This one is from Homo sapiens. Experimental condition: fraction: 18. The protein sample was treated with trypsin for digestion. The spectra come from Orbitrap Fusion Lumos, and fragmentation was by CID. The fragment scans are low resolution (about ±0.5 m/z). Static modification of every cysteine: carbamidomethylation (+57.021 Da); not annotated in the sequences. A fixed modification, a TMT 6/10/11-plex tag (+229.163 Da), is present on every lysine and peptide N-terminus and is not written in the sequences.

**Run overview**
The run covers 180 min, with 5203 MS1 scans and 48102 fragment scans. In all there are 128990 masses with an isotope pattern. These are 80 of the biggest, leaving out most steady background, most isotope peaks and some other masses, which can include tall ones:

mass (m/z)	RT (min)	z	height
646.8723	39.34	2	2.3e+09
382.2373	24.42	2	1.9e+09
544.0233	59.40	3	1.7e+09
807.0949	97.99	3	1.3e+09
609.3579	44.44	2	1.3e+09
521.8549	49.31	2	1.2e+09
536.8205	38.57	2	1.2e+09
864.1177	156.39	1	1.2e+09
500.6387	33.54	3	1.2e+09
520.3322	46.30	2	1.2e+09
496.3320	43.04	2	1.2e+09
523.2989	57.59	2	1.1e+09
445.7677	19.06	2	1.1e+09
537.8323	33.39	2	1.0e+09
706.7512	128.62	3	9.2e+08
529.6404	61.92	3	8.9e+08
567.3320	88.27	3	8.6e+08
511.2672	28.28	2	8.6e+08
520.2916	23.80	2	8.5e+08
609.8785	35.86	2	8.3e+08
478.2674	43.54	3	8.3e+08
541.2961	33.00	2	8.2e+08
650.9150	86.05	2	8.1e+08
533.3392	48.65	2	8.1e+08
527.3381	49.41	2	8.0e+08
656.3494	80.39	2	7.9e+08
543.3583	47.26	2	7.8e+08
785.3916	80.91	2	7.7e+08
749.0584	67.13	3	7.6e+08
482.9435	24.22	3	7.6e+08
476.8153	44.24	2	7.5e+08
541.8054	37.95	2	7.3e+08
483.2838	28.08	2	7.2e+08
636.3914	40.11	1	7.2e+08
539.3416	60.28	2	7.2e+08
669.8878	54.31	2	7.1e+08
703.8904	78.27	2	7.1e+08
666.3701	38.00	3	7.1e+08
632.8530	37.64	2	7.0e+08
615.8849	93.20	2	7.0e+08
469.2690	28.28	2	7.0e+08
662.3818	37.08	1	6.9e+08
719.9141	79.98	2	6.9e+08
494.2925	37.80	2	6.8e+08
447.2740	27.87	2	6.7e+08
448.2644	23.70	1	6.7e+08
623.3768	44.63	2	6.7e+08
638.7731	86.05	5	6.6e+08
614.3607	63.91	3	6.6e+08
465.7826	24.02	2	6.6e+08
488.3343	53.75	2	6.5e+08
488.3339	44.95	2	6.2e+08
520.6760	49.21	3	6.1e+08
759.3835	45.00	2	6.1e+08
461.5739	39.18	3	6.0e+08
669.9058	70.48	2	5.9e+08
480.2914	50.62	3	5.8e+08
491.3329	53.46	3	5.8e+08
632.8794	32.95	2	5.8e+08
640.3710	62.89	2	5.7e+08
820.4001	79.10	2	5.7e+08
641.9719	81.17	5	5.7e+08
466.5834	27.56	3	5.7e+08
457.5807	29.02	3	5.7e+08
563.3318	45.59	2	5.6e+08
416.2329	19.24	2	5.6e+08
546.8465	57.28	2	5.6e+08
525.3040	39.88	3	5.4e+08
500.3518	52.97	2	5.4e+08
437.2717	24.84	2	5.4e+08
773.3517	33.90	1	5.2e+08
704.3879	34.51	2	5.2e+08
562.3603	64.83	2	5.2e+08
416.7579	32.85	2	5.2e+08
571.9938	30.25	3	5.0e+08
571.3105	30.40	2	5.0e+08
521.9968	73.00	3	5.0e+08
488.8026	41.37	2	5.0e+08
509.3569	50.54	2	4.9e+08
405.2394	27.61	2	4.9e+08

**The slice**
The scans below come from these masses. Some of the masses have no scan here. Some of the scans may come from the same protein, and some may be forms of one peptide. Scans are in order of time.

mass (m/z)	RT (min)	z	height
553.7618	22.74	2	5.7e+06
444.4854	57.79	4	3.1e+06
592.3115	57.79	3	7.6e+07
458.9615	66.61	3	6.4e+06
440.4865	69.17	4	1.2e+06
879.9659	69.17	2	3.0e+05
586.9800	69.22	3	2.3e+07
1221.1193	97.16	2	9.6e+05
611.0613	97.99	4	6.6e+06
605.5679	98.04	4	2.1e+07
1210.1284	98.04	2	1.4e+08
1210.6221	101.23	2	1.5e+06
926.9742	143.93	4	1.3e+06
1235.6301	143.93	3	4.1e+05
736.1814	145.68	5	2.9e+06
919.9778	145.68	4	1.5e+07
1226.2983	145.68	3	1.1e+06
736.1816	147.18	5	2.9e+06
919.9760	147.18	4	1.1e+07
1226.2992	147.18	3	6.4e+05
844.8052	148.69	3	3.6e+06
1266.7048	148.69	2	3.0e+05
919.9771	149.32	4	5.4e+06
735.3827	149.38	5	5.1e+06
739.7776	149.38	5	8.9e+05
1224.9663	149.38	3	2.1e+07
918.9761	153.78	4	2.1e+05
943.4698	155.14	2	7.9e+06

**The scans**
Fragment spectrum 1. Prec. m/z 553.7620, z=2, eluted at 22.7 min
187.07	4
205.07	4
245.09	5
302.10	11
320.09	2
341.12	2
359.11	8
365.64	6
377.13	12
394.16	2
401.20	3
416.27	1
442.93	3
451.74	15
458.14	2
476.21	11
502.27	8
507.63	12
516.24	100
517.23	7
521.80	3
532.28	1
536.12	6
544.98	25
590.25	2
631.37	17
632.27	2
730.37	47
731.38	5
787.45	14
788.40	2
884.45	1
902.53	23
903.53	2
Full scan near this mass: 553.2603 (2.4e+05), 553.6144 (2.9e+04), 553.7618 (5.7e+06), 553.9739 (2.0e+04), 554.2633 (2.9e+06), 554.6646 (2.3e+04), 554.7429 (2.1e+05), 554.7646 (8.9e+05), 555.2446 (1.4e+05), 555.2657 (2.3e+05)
Interpreted peaks: y2 +EG 205.07, y3 +D 320.09, y4 +G 377.13, y5 +V 476.21, y6 +N 590.25, b2 +DA 416.27, b4 +TN 631.37, b5 +V 730.37, b6 +G 787.45, b7 +D 902.53, y2-H2O 187.07, y3-H2O 302.10, y4-H2O 359.11, y5-H2O 458.14, b7-H2O 884.45, parent-H2O++ 544.98, b4 13C 632.27, b5 13C 731.38, b6 13C 788.40, b7 13C 903.53
Assignment: DATNVGDEG
Reliability: 0.99
Other candidates: nothing close

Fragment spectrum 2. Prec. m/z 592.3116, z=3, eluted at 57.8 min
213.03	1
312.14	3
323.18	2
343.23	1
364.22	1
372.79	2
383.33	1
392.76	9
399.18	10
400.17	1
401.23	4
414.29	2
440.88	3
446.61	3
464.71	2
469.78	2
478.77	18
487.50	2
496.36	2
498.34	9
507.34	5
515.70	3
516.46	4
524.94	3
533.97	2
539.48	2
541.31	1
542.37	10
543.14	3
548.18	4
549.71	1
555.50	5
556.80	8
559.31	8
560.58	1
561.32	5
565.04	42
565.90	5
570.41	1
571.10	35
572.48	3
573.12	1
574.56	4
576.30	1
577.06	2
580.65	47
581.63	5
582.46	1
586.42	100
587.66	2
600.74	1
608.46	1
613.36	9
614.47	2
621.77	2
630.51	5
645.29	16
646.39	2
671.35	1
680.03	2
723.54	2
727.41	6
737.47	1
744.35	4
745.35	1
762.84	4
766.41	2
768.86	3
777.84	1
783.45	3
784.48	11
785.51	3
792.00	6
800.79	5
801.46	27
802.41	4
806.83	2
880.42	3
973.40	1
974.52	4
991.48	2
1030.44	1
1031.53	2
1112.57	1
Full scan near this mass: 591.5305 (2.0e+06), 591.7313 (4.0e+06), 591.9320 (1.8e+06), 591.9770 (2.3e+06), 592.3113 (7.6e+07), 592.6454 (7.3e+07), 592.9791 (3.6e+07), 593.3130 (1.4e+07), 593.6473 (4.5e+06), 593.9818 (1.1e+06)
Interpreted peaks: y2 +HR 312.14, y3 +S 399.18, y4 +V 498.34, y5 +M(ox) 645.29, y6 +V 744.35, y6++ 372.79, y7++ +G 401.23, y8 +W(kyn) 991.48, y9++ +G 524.94, b2 +LA 414.29, b3 +Q 542.37, b4 +A 613.36, b5 +N 727.41, b6 +G 784.48, b7 +W(kyn) 974.52, b7-H2O++ 478.77, b8-H2O++ 507.34, b9-H2O++ 556.80, parent-H2O+++ 586.42, y3 13C 400.17, b4 13C 614.47, y5 13C 646.39, y6 13C 745.35, b6 13C 785.51
Assignment: LAQANGW(kyn)GVM(ox)VSHR
Reliability: 0.90
Other candidates: nothing close

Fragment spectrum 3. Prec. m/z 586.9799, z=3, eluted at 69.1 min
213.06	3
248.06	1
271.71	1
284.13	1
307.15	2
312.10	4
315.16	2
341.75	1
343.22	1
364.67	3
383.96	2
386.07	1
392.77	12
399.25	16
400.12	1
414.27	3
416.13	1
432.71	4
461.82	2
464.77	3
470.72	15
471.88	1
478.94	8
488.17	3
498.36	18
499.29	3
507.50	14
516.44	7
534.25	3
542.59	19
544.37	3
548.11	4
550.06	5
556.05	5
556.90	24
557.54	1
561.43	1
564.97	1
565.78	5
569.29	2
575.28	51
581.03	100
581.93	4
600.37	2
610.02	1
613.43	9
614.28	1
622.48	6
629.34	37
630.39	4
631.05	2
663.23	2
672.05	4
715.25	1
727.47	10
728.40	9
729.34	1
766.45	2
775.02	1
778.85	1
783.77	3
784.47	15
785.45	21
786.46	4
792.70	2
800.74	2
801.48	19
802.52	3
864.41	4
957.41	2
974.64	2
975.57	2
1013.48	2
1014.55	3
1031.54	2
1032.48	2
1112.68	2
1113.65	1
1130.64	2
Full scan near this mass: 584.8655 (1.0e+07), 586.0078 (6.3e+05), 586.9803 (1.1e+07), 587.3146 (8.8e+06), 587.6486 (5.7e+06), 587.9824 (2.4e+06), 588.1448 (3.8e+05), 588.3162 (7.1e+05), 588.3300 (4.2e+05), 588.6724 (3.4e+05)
Against scan 2, the neutral mass is about 16.00 Da lighter. Recurring here: scan 2's b2, b3, b4, b5, b6, y2, y3 and y4. Shifted by that mass: that scan's y5 to 629.34, y6 to 728.40, y8 to 975.57.
Interpreted peaks: y2 +HR 312.10, y3 +S 399.25, y4 +V 498.36, y5 +M 629.34, y6 +V 728.40, y7 +G 785.45, y8 +W(kyn) 975.57, b2 +LA 414.27, b3 +Q 542.59, b4 +A 613.43, b5 +N 727.47, b6 +G 784.47, b8 +W(kyn)G 1031.54, b8++ 516.44, b9 +V 1130.64, y11-H2O++ 600.37, b7-H2O++ 478.94, b8-H2O++ 507.50, b9-H2O++ 556.90, b10-H2O++ 622.48, b11-H2O++ 672.05, parent-H2O+++ 581.03, y3 13C 400.12, y4 13C 499.29, b4 13C 614.28, y5 13C 630.39, y6 13C 729.34, y7 13C 786.46
Assignment: LAQANGW(kyn)GVMVSHR
Reliability: 0.90
Other candidates: nothing close

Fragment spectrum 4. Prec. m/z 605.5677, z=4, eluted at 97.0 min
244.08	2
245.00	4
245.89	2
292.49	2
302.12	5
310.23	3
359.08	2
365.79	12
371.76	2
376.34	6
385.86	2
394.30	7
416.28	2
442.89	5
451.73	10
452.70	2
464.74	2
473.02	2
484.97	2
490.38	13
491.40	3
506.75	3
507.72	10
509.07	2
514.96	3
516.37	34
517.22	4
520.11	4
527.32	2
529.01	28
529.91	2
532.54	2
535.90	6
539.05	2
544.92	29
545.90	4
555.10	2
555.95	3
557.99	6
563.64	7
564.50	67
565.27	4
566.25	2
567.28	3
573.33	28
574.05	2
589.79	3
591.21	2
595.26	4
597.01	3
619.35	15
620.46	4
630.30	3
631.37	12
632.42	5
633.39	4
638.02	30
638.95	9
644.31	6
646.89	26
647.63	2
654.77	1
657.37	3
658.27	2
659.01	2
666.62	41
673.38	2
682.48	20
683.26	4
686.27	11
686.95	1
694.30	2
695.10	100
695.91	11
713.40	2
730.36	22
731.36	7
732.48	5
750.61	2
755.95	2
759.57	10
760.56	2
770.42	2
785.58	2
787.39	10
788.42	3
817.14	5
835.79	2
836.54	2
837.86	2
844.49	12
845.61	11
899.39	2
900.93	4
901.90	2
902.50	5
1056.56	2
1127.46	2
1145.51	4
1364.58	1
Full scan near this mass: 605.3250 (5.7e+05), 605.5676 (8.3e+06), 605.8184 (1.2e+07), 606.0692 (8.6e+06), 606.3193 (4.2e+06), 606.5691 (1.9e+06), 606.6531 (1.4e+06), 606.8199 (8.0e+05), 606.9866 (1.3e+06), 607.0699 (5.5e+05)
Compared with scan 1, the neutral mass is about 1312.73 Da heavier. Shared peaks include that scan's b4, b5, b6 and b7.
Interpreted peaks: y1 +K 376.34, y2 +N 490.38, y3 +E 619.35, y3++ 310.23, y7++ 529.01, y10++ +GFA 666.62, y11++ +G 695.10, y12++ +E 759.57, y13++ +D 817.14, b4 631.37, b5 +V 730.36, b5++ 365.79, b6 +G 787.39, b7 +D 902.50, b7++ 451.73, b8++ +E 516.37, b9++ +G 544.92, b10 +G 1145.51, b10++ 573.33, b11++ +F 646.89, b12++ +A 682.48, b15++ +PNI 844.49, b16++ +L 900.93, b5-NH3 713.40, b9-H2O++ 535.90, y8++ or b10-H2O++ 564.50, y9++ or b11-H2O++ 638.02, y2 13C 491.40, y3 13C 620.46, b4 13C 632.42, b5 13C 731.36, b6 13C 788.42
Assignment: DATNVGDEGGFAPNILENK
Reliability: 0.99
Other candidates: nothing close

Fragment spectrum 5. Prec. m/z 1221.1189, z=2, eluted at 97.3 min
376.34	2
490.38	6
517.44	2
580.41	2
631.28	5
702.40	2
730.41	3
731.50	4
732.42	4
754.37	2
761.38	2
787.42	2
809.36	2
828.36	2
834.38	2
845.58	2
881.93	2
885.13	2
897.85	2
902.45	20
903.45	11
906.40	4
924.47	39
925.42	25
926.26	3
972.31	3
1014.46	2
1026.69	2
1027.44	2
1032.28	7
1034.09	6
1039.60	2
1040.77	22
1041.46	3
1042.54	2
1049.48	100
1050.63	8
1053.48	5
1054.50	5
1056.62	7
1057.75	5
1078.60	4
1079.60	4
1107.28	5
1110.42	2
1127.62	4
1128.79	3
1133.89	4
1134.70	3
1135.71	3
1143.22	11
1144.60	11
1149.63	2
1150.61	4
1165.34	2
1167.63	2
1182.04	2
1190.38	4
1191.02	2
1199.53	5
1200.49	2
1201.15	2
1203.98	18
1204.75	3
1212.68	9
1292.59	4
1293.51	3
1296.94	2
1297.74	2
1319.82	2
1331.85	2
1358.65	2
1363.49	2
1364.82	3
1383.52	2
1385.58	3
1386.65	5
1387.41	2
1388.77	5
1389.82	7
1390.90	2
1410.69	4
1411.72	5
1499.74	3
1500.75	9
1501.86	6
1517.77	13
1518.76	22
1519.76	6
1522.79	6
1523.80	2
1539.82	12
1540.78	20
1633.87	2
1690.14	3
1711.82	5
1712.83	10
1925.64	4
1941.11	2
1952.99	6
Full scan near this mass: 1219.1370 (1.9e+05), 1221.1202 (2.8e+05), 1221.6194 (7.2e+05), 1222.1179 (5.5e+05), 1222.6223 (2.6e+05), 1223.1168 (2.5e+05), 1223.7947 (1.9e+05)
Relative to scan 4, the neutral mass is about 21.98 Da heavier. Recurring here: scan 4's b4, b5, b6 and y2. Moved by the same mass: scan 4's b7 to 924.47, b10 to 1167.63.
Interpreted peaks: y2 +NK 490.38, y4 +LE 732.42, y5 +I 845.58, y7 +PN 1056.62, y8 +A 1127.62, y10 +GF 1331.85, y11 +G 1388.77, y12 +E 1517.77, y14 +GD(na) 1711.82, y18++ 1049.48, b4 631.28, b5 +V 730.41, b6 +G 787.42, b7 +D(na) 924.47, b8 +E 1053.48, b10 +GG 1167.63, b12 +FA 1385.58, y12-H2O 1499.74, y12-NH3 1500.75, b7-H2O 906.40, b10-NH3 1150.61, b7 13C 925.42, y7 13C 1057.75, y8 13C 1128.79, y12-NH3 13C 1501.86
Assignment: DATNVGDEGGFAPNILENK plus a sodium ion in place of a proton (+21.982 Da), site not determined
Reliability: 0.90
Other candidates: nothing close

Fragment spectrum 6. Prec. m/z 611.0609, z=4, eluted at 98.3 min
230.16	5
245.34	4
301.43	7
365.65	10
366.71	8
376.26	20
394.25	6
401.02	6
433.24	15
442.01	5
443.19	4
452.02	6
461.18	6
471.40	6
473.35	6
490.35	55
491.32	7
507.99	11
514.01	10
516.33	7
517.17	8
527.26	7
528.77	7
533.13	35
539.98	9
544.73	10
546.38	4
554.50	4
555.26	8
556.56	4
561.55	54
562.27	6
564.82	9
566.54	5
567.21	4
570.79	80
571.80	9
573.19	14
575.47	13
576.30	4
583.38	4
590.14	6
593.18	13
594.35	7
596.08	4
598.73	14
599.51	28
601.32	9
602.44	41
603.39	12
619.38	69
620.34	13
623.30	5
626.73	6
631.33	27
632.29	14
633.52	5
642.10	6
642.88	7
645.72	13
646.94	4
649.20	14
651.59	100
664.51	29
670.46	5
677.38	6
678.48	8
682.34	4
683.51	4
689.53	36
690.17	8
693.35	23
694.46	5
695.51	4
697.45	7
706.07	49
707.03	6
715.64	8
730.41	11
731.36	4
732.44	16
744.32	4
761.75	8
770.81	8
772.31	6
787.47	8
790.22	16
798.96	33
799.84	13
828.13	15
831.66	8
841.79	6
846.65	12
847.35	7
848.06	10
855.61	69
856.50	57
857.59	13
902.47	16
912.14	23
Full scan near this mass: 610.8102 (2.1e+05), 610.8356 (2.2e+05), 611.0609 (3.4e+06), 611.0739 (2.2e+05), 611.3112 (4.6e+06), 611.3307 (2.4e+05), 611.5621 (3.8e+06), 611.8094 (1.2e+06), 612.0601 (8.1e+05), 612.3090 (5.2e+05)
Interpreted peaks: no ion series assigned
Assignment: no reliable match

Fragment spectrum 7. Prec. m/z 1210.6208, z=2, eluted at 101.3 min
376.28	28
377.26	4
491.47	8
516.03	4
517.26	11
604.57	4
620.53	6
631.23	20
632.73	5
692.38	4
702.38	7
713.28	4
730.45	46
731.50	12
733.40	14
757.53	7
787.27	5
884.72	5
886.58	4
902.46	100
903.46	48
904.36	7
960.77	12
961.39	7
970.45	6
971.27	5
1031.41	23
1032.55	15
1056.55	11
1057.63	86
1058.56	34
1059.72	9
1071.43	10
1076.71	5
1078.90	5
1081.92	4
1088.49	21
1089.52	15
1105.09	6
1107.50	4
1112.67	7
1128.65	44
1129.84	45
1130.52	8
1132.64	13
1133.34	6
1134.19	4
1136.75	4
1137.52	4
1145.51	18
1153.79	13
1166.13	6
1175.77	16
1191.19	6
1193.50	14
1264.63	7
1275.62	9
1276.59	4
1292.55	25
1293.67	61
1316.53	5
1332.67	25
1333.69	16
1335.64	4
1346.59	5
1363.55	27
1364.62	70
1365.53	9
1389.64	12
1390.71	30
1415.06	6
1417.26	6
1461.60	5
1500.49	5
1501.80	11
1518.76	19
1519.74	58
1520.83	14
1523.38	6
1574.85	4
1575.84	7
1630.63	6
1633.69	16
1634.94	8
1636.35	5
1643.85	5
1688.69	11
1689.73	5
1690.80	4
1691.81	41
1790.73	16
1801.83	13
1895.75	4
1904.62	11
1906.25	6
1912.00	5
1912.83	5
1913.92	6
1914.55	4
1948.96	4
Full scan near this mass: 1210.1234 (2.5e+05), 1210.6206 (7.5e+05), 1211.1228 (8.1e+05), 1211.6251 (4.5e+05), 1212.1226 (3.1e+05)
Compared with scan 4, the neutral mass is about 0.99 Da heavier. Shared peaks include scan 4's b4, b5, b6, b7, b10 and y1.
Interpreted peaks: y1 +K 376.28, y4 +LEN(deam) 733.40, y7 +PNI 1057.63, y8 +A 1128.65, y9 +F 1275.62, y10 +G 1332.67, y11 +G 1389.64, y12 +E 1518.76, y13 +D 1633.69, b3 +DAT 517.26, b4 +N 631.23, b5 +V 730.45, b6 +G 787.27, b7 +D 902.46, b8 +E 1031.41, b9 +G 1088.49, b10 +G 1145.51, b11 +F 1292.55, b12 +A 1363.55, b14 +PN 1574.85, y12-NH3 1501.80, b5-NH3 713.28, b9-NH3 1071.43, b12-NH3 1346.59, b17-H2O 1912.00, a5 702.38, a11 1264.63, a12 1335.64, y1 13C 377.26, b5 13C 731.50, b7 13C 903.46, b8 13C 1032.55, y7 13C 1058.56, b9 13C 1089.52, y9 13C 1276.59, y10 13C 1333.69
Assignment: DATNVGDEGGFAPNILEN(deam)K
Reliability: 0.90
Other candidates: DATNVGDEGGFAPN(deam)ILENK, 0.10
Localization is not certain.

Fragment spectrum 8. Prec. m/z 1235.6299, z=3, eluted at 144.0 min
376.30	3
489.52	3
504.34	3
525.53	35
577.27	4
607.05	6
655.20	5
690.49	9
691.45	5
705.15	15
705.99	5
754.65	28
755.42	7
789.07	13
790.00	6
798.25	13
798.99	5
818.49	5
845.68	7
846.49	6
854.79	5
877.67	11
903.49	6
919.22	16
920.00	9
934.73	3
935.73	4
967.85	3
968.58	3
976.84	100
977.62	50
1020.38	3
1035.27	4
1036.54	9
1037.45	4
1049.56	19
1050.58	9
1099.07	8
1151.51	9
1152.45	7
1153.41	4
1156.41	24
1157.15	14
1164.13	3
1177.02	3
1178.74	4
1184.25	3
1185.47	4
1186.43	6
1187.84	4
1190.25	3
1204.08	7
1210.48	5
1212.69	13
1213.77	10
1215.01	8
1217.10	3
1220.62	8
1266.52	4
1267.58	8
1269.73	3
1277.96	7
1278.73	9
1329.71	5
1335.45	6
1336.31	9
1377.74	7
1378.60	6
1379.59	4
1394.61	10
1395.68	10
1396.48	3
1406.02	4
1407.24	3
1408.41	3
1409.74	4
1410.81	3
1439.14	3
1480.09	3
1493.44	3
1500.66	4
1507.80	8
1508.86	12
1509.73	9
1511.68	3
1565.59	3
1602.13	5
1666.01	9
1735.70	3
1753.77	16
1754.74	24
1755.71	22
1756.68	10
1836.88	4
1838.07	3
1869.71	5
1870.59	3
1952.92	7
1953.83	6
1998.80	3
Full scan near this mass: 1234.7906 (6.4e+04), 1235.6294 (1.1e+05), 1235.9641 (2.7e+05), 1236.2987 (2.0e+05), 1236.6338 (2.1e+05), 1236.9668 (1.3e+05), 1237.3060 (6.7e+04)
Interpreted peaks: y1 +K 376.30, y2 +Q 504.34, y3 +W 690.49, y5 +GA 818.49, y6 +W(diox) 1036.54, y7 +D 1151.51, y8 +D 1266.52, y9 +Q 1394.61, y12 +PFD 1753.77, y12++ 877.67, b3 +SFI 577.27, b5 +KD 1049.56, b5++ 525.53, b6 +Y 1212.69, b8++ +PV 705.15, b9 +V 1507.80, b9++ 754.65, b10++ +S 798.25, b12 +IE 1836.88, b12++ 919.22, b13++ +D 976.84, b16++ +PFD 1156.41, b10-H2O++ 789.07, y6 13C 1037.45, b5 13C 1050.58, y7 13C 1152.45, b6 13C 1213.77, y9 13C 1395.68, b12 13C 1838.07
Assignment: SFIKDYPVVSIEDPFDQDDW(diox)GAWQK
Reliability: 0.90
Other candidates: nothing close

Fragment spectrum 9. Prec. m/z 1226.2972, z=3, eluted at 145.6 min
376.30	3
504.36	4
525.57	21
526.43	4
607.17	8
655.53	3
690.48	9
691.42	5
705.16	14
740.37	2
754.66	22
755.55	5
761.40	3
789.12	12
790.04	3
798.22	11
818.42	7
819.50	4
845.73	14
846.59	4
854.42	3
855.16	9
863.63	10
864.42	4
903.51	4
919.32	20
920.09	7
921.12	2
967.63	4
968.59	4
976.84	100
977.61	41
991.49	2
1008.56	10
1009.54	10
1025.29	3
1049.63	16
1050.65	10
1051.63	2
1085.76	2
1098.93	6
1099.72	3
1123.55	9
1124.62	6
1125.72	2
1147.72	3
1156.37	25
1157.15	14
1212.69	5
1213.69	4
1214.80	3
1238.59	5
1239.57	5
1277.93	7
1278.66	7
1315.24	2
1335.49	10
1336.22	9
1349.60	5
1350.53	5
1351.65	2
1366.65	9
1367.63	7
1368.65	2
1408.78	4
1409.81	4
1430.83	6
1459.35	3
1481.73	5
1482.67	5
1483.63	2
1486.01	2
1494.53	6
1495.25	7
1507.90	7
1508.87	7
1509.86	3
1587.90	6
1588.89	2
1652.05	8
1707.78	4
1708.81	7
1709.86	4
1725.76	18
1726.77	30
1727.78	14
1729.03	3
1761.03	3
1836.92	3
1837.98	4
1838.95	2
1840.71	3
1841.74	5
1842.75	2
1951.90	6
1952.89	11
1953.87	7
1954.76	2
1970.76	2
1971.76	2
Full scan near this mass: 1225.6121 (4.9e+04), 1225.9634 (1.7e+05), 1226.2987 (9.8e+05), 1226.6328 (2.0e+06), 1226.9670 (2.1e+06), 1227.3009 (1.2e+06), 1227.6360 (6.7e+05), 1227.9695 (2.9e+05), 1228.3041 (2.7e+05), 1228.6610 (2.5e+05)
Against scan 8, the neutral mass is about 28.00 Da lighter. The peaks in common include that scan's b10++, b12++, b13++, b16++, y1, y2, y3 and y5. Shifted by that mass: that scan's y6 to 1008.56, y7 to 1123.55, y8 to 1238.59, y9 to 1366.65, y12 to 1725.76.
Interpreted peaks: y1 +K 376.30, y2 +Q 504.36, y3 +W 690.48, y4 +A 761.40, y5 +G 818.42, y6 +W(kyn) 1008.56, y7 +D 1123.55, y8 +D 1238.59, y9 +Q 1366.65, y10 +D 1481.73, y12 +PF 1725.76, y12++ 863.63, b5 1049.63, b5++ 525.57, b6 +Y 1212.69, b8 +PV 1408.78, b8++ 705.16, b9 +V 1507.90, b9++ 754.66, b10++ +S 798.22, b12++ +IE 919.32, b13++ +D 976.84, b14++ +P 1025.29, b16++ +FD 1156.37, b19++ +QDD 1335.49, y6-NH3 991.49, y9-NH3 1349.60, y12-H2O 1707.78, y12-NH3 1708.81, y14-NH3 1952.89, b10-H2O++ 789.12, b11-H2O++ 845.73, y3 13C 691.42, y5 13C 819.50, b5 13C 1050.65, y7 13C 1124.62, b6 13C 1213.69, y9 13C 1367.63, b8 13C 1409.81, y10 13C 1482.67, b9 13C 1508.87, y12-NH3 13C 1709.86, y14-NH3 13C 1953.87
Assignment: SFIKDYPVVSIEDPFDQDDW(kyn)GAWQK
Reliability: 0.90
Other candidates: nothing close

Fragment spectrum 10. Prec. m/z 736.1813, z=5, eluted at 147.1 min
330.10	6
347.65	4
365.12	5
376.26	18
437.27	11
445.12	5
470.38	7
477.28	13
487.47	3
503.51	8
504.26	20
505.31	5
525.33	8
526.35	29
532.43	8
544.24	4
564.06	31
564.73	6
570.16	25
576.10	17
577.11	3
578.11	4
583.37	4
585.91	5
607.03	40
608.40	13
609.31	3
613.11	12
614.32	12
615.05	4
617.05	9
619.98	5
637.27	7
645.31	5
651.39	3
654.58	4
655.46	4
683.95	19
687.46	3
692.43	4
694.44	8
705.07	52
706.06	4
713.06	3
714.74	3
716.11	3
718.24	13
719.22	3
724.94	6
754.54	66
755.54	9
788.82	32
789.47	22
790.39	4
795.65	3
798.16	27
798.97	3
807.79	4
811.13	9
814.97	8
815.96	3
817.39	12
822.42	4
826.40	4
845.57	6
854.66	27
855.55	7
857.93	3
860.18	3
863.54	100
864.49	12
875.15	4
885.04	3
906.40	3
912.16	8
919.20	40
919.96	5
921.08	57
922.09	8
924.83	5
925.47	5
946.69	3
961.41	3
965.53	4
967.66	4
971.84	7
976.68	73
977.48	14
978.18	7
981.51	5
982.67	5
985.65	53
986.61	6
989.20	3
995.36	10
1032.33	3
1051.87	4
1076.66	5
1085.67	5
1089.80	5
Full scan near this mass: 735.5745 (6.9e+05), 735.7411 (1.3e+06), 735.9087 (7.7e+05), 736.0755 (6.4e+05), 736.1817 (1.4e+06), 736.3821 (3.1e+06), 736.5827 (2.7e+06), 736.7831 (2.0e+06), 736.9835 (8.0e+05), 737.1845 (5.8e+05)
Same neutral mass as scan 9, at another charge, but 2 min later. A modification may sit on another residue here, which would move the fragments between the two sites. Shared peaks include scan 9's b8++, b9++, b10++, b12++, b13++, y1, y2 and y12++.
Interpreted peaks: y1 +K 376.26, y2 +Q 504.26, y3 +W(kyn) 694.44, y5 +GA 822.42, y9++ 683.95, y12++ +PFD 863.54, y13++ +D 921.08, y14++ +E 985.65, b6++ 607.03, b8++ +PV 705.07, b9++ +V 754.54, b10++ +S 798.16, b12++ +IE 919.20, b13++ +D 976.68, b11++ or y12-H2O++ 854.66, y2 13C 505.31
Assignment: SFIKDYPVVSIEDPFDQDDWGAW(kyn)QK
Reliability: 0.90
Other candidates: nothing close

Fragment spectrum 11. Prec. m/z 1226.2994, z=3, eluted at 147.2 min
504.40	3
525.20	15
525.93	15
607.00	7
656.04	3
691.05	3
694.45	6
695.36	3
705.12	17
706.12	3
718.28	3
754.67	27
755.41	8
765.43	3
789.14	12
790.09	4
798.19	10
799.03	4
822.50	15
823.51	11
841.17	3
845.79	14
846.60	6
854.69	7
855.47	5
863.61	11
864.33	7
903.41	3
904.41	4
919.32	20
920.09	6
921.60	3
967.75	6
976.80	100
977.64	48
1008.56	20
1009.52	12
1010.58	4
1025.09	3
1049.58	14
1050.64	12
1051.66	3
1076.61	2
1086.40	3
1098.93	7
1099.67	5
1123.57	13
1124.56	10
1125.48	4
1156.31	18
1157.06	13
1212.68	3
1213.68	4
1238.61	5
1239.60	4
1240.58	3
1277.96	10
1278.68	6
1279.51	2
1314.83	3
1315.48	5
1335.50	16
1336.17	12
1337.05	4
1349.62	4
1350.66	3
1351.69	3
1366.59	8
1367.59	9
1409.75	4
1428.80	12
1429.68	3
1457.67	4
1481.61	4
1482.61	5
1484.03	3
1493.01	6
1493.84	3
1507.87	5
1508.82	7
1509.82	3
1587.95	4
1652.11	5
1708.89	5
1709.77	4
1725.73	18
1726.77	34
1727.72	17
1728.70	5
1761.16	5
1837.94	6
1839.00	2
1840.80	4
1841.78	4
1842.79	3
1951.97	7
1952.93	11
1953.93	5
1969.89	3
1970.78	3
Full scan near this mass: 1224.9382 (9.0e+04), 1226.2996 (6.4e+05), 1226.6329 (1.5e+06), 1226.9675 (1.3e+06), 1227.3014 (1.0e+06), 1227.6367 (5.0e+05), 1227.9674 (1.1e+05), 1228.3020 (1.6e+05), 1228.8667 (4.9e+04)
The same neutral mass as scan 10, at another charge and at about the same time. Shared peaks include that scan's b9++, b10++, b12++, b13++, y2, y3, y5 and y12++.
Interpreted peaks: y2 +QK 504.40, y3 +W(kyn) 694.45, y4 +A 765.43, y5 +G 822.50, y6 +W 1008.56, y7 +D 1123.57, y8 +D 1238.61, y9 +Q 1366.59, y10 +D 1481.61, y12 +PF 1725.73, y12++ 863.61, y13 +D 1840.80, y14 +E 1969.89, y20++ 1314.83, b5 1049.58, b5++ 525.20, b6 +Y 1212.68, b8++ +PV 705.12, b9 +V 1507.87, b9++ 754.67, b10++ +S 798.19, b12++ +IE 919.32, b13++ +D 976.80, b14++ +P 1025.09, b16++ +FD 1156.31, b18++ +QD 1277.96, b19++ +D 1335.50, y9-NH3 1349.62, y14-NH3 1952.93, b10-H2O++ 789.14, y3 13C 695.36, y6 13C 1009.52, b5 13C 1050.64, y7 13C 1124.56, y8 13C 1239.60, y9-NH3 13C 1350.66, y13 13C 1841.78, y14-NH3 13C 1953.93, y14 13C 1970.78
Assignment: SFIKDYPVVSIEDPFDQDDWGAW(kyn)QK
Reliability: 0.90
Other candidates: nothing close

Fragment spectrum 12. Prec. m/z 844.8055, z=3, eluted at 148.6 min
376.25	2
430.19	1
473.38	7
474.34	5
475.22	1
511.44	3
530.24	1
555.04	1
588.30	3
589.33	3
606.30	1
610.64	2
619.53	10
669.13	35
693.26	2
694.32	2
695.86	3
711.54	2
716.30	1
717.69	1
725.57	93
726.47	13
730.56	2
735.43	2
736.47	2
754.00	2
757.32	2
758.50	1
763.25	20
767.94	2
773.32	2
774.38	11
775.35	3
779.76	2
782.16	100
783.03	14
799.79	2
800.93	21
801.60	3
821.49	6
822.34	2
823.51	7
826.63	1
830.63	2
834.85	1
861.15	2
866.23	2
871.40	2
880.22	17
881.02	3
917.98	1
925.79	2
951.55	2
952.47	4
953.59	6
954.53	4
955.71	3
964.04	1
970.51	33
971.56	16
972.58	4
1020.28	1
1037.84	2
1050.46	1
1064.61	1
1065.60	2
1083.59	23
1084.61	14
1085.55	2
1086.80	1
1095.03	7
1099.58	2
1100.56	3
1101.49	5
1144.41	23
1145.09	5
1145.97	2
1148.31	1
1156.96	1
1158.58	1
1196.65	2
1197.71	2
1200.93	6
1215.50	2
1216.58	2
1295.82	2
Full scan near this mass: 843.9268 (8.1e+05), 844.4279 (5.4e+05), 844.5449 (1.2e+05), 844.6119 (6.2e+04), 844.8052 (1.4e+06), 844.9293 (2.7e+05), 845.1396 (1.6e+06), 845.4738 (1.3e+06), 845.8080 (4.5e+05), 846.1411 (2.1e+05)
Interpreted peaks: y7 774.38, y9 +PV 970.51, y10 +L 1083.59, y11 +I 1196.65, b8++ 511.44, b10++ +SE 619.53, b11++ +V 669.13, b12++ +I 725.57, b13++ +L 782.16, b15++ +PV 880.22, b18++ +PAF 1037.84, b20++ +NV 1144.41, b21++ +I 1200.93, y5-H2O 588.30, y7-NH3 757.32, y9-H2O 952.47, y10-H2O 1065.60, y7-NH3 13C 758.50, y7 13C 775.35, y9 13C 971.56, y10 13C 1084.61, y11 13C 1197.71
Assignment: HIADLAGNSEVILPVPAFNVIN
Reliability: 0.99
Other candidates: nothing close

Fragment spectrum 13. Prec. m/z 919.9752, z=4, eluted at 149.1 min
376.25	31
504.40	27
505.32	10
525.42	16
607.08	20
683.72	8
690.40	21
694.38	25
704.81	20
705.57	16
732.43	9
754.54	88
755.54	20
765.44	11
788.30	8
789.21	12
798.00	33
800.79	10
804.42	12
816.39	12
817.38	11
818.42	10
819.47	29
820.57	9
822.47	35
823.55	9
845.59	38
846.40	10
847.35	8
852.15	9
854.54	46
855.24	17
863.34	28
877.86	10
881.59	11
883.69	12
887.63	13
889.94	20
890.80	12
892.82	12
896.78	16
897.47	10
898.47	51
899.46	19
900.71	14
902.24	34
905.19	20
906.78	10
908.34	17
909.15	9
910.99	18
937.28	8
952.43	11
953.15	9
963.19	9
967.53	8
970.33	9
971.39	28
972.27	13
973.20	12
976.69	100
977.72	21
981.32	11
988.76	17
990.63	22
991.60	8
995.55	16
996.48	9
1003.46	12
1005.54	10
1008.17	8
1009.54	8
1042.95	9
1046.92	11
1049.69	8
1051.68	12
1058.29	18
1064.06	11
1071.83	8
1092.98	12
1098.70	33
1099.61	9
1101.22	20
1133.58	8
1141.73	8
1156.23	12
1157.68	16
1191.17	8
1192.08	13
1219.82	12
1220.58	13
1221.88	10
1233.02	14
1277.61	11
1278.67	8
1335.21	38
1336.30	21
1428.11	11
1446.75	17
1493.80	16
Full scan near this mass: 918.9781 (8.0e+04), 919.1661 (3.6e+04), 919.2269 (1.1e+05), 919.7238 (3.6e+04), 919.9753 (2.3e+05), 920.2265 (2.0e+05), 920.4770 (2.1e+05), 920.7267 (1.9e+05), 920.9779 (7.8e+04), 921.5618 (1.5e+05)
The same neutral mass as scan 10, in a different charge state, but 2 min later. The peaks in common include scan 10's b9++, b10++, b13++, y1, y2, y3, y5 and y12++.
Interpreted peaks: y1 +K 376.25, y2 +Q 504.40, y3 +W(kyn) 694.38, y4 +A 765.44, y5 +G 822.47, y12++ 863.34, y19++ 1233.02, b5 1049.69, b5++ 525.42, b6++ +Y 607.08, b9++ +PVV 754.54, b10++ +S 798.00, b13++ +IED 976.69, b15++ +PF 1098.70, b16++ +D 1156.23, b18++ +QD 1277.61, b19++ +D 1335.21, b20++ +W 1428.11, y5-H2O 804.42, b11++ or y12-H2O++ 854.54, y8-H2O or b17++ 1220.58, y2 13C 505.32, y5 13C 823.55
Assignment: SFIKDYPVVSIEDPFDQDDWGAW(kyn)QK
Reliability: 0.85
Other candidates: nothing close

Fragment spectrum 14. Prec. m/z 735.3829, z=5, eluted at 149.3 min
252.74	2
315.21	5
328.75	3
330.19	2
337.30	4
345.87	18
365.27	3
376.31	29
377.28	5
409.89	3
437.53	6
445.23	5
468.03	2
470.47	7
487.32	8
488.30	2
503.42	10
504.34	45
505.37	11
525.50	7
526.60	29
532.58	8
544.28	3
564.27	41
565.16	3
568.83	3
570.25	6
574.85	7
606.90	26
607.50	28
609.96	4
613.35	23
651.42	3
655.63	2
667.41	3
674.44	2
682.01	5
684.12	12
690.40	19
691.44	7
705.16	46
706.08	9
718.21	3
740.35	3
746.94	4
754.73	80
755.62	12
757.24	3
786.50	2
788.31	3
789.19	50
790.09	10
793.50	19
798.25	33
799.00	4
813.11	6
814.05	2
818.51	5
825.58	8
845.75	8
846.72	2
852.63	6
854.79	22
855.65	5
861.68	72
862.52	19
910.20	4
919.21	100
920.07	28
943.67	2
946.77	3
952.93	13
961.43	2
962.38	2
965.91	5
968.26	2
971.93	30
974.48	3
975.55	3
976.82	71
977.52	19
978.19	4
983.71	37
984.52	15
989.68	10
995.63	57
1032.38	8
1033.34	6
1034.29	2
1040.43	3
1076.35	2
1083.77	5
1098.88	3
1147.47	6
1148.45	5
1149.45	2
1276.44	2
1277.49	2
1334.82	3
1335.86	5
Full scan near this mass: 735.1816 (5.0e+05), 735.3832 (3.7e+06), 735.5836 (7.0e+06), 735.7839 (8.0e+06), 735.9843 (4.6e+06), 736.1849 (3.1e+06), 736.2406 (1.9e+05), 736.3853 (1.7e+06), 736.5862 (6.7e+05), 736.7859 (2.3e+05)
Against scan 9, the neutral mass is about 3.99 Da lighter. Recurring here: scan 9's b8++, b9++, b10++, b13++, y1, y2, y3 and y5. Moved by the same mass, divided by the ion's charge: scan 9's y12++ to 861.68.
Interpreted peaks: y1 +K 376.31, y2 +Q 504.34, y3 +W 690.40, y3++ 345.87, y5 +GA 818.51, y12++ 861.68, y14++ +ED 983.71, b6++ 606.90, b8++ +PV 705.16, b9++ +V 754.73, b10++ +S 798.25, b11++ +I 854.79, b13++ +ED 976.82, b12++ or y13++ 919.21, y1 13C 377.28, y2 13C 505.37, y3 13C 691.44
Assignment: SFIKDYPVVSIEDPFDQDDWGAWQK
Reliability: 0.99
Other candidates: nothing close

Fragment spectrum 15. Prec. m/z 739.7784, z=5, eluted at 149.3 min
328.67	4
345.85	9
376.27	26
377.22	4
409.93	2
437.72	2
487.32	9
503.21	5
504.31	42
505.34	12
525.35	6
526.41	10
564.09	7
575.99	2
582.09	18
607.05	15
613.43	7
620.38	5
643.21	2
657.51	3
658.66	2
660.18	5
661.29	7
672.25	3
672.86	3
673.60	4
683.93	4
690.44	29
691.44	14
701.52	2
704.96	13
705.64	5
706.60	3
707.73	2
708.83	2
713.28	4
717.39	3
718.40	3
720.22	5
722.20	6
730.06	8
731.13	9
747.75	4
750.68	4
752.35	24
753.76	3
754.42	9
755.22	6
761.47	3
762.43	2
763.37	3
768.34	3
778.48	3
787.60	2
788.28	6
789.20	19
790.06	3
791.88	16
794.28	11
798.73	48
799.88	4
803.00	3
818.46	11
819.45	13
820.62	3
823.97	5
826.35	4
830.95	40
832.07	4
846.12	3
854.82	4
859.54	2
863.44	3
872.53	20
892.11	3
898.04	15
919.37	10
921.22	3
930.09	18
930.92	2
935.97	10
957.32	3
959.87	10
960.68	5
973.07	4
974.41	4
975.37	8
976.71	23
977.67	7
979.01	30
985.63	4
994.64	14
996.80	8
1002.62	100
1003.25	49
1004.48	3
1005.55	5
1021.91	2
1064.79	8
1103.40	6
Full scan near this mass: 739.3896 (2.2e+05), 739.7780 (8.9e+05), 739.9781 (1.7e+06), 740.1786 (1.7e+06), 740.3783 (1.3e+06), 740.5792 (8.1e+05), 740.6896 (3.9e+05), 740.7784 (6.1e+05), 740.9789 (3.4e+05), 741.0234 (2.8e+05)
Against scan 14, the neutral mass is about 21.98 Da heavier. Recurring here: that scan's b8++, b9++, b13++, y1, y2, y3, y3++ and y5. Shifted by that mass, divided by the ion's charge: that scan's y12++ to 872.53, y14++ to 994.64.
Interpreted peaks: y1 +K 376.27, y2 +Q 504.31, y3 +W 690.44, y3++ 345.85, y4 +A 761.47, y5 +G 818.46, y12++ 872.53, y13++ +D 930.09, y14++ +E 994.64, b6++ 607.05, b8++ +PV 704.96, b9++ +V 754.42, b12++ +SIE 919.37, b13++ +D 976.71, y2-NH3 487.32, y1 13C 377.22, y2 13C 505.34, y3 13C 691.44
Assignment: SFIKDYPVVSIEDPFDQDDWGAWQK plus a sodium ion in place of a proton (+21.982 Da), site not determined
Reliability: 0.90
Other candidates: nothing close

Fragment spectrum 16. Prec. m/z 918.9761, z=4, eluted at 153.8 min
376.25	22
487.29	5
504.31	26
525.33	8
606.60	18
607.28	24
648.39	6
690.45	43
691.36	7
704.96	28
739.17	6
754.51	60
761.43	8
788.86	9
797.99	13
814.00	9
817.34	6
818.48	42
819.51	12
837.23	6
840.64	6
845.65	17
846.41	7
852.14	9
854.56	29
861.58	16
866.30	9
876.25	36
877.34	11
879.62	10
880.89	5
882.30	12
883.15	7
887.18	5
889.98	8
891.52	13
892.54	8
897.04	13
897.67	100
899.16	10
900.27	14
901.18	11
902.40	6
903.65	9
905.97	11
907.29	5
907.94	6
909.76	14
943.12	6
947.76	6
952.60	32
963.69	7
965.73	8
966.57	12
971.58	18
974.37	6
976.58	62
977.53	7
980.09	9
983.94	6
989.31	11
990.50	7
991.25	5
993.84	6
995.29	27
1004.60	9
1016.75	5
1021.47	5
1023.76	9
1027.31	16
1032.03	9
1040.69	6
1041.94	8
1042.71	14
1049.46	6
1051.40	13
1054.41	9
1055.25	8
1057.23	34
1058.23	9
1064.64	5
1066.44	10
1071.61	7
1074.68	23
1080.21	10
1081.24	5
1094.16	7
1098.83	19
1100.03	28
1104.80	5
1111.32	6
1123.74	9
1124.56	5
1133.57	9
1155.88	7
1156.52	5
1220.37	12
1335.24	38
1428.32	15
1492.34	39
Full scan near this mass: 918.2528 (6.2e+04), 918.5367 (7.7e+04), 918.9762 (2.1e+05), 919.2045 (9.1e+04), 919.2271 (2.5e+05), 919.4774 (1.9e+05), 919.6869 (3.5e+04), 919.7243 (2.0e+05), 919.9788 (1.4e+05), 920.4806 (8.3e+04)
The same neutral mass as scan 14, in a different charge state, but 4 min later. Shared peaks include scan 14's b10++, b11++, b13++, y1, y2, y3, y5 and y12++.
Interpreted peaks: y1 +K 376.25, y2 +Q 504.31, y3 +W 690.45, y4 +A 761.43, y5 +G 818.48, y6 +W 1004.60, y12++ 861.58, b5 1049.46, b5++ 525.33, b8++ +YPV 704.96, b9++ +V 754.51, b10++ +S 797.99, b11++ +I 854.56, b13++ +ED 976.58, b15++ +PF 1098.83, b17++ +DQ 1220.37, b19++ +DD 1335.24, b20++ +W 1428.32, b22++ +GA 1492.34, y2-NH3 487.29, y3 13C 691.36, y5 13C 819.51
Assignment: SFIKDYPVVSIEDPFDQDDWGAWQK
Reliability: 0.99
Other candidates: nothing close

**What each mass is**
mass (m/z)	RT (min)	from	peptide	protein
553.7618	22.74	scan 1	DATNVGDEG	ENO1 (or a close relative)
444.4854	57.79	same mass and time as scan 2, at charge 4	LAQANGW(kyn)GVM(ox)VSHR	ENO1
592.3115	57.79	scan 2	LAQANGW(kyn)GVM(ox)VSHR	ENO1
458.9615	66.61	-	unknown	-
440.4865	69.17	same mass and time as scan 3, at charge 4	LAQANGW(kyn)GVMVSHR	ENO1
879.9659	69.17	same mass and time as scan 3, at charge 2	LAQANGW(kyn)GVMVSHR	ENO1
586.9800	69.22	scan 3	LAQANGW(kyn)GVMVSHR	ENO1
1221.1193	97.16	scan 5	DATNVGDEGGFAPNILENK and a sodium ion in place of a proton (+21.982 Da), position not fixed by the fragments	ENO1
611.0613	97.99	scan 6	unknown	-
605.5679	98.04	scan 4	DATNVGDEGGFAPNILENK	ENO1
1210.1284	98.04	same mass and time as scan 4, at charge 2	DATNVGDEGGFAPNILENK	ENO1
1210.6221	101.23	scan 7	DATNVGDEGGFAPNILEN(deam)K (site uncertain)	ENO1
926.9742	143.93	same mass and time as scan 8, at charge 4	SFIKDYPVVSIEDPFDQDDW(diox)GAWQK	ENO1
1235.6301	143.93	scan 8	SFIKDYPVVSIEDPFDQDDW(diox)GAWQK	ENO1
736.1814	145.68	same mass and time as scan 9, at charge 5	SFIKDYPVVSIEDPFDQDDW(kyn)GAWQK	ENO1
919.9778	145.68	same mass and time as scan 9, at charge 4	SFIKDYPVVSIEDPFDQDDW(kyn)GAWQK	ENO1
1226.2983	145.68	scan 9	SFIKDYPVVSIEDPFDQDDW(kyn)GAWQK	ENO1
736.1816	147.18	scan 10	SFIKDYPVVSIEDPFDQDDWGAW(kyn)QK	ENO1
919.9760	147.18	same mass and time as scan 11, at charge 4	SFIKDYPVVSIEDPFDQDDWGAW(kyn)QK	ENO1
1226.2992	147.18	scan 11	SFIKDYPVVSIEDPFDQDDWGAW(kyn)QK	ENO1
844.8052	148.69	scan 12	HIADLAGNSEVILPVPAFNVIN	ENO1
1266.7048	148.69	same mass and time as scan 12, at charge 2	HIADLAGNSEVILPVPAFNVIN	ENO1
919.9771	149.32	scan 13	SFIKDYPVVSIEDPFDQDDWGAW(kyn)QK	ENO1
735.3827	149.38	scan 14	SFIKDYPVVSIEDPFDQDDWGAWQK	ENO1
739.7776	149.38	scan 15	SFIKDYPVVSIEDPFDQDDWGAWQK with a sodium ion in place of a proton (+21.982 Da); the site is not settled	ENO1
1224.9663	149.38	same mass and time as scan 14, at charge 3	SFIKDYPVVSIEDPFDQDDWGAWQK	ENO1
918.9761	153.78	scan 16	SFIKDYPVVSIEDPFDQDDWGAWQK	ENO1
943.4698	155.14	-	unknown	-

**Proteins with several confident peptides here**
- Scans 1, 2, 3, 4, 5, 7, 8, 9, 10, 11, 12, 13, 14, 15 and 16: 5 peptides of Alpha-enolase (ENO1, P06733). These scans cover residues 133-154, 203-221, 282-306 and 359-372 of its 434 residues. 1 of the peptides could also come from a close relative.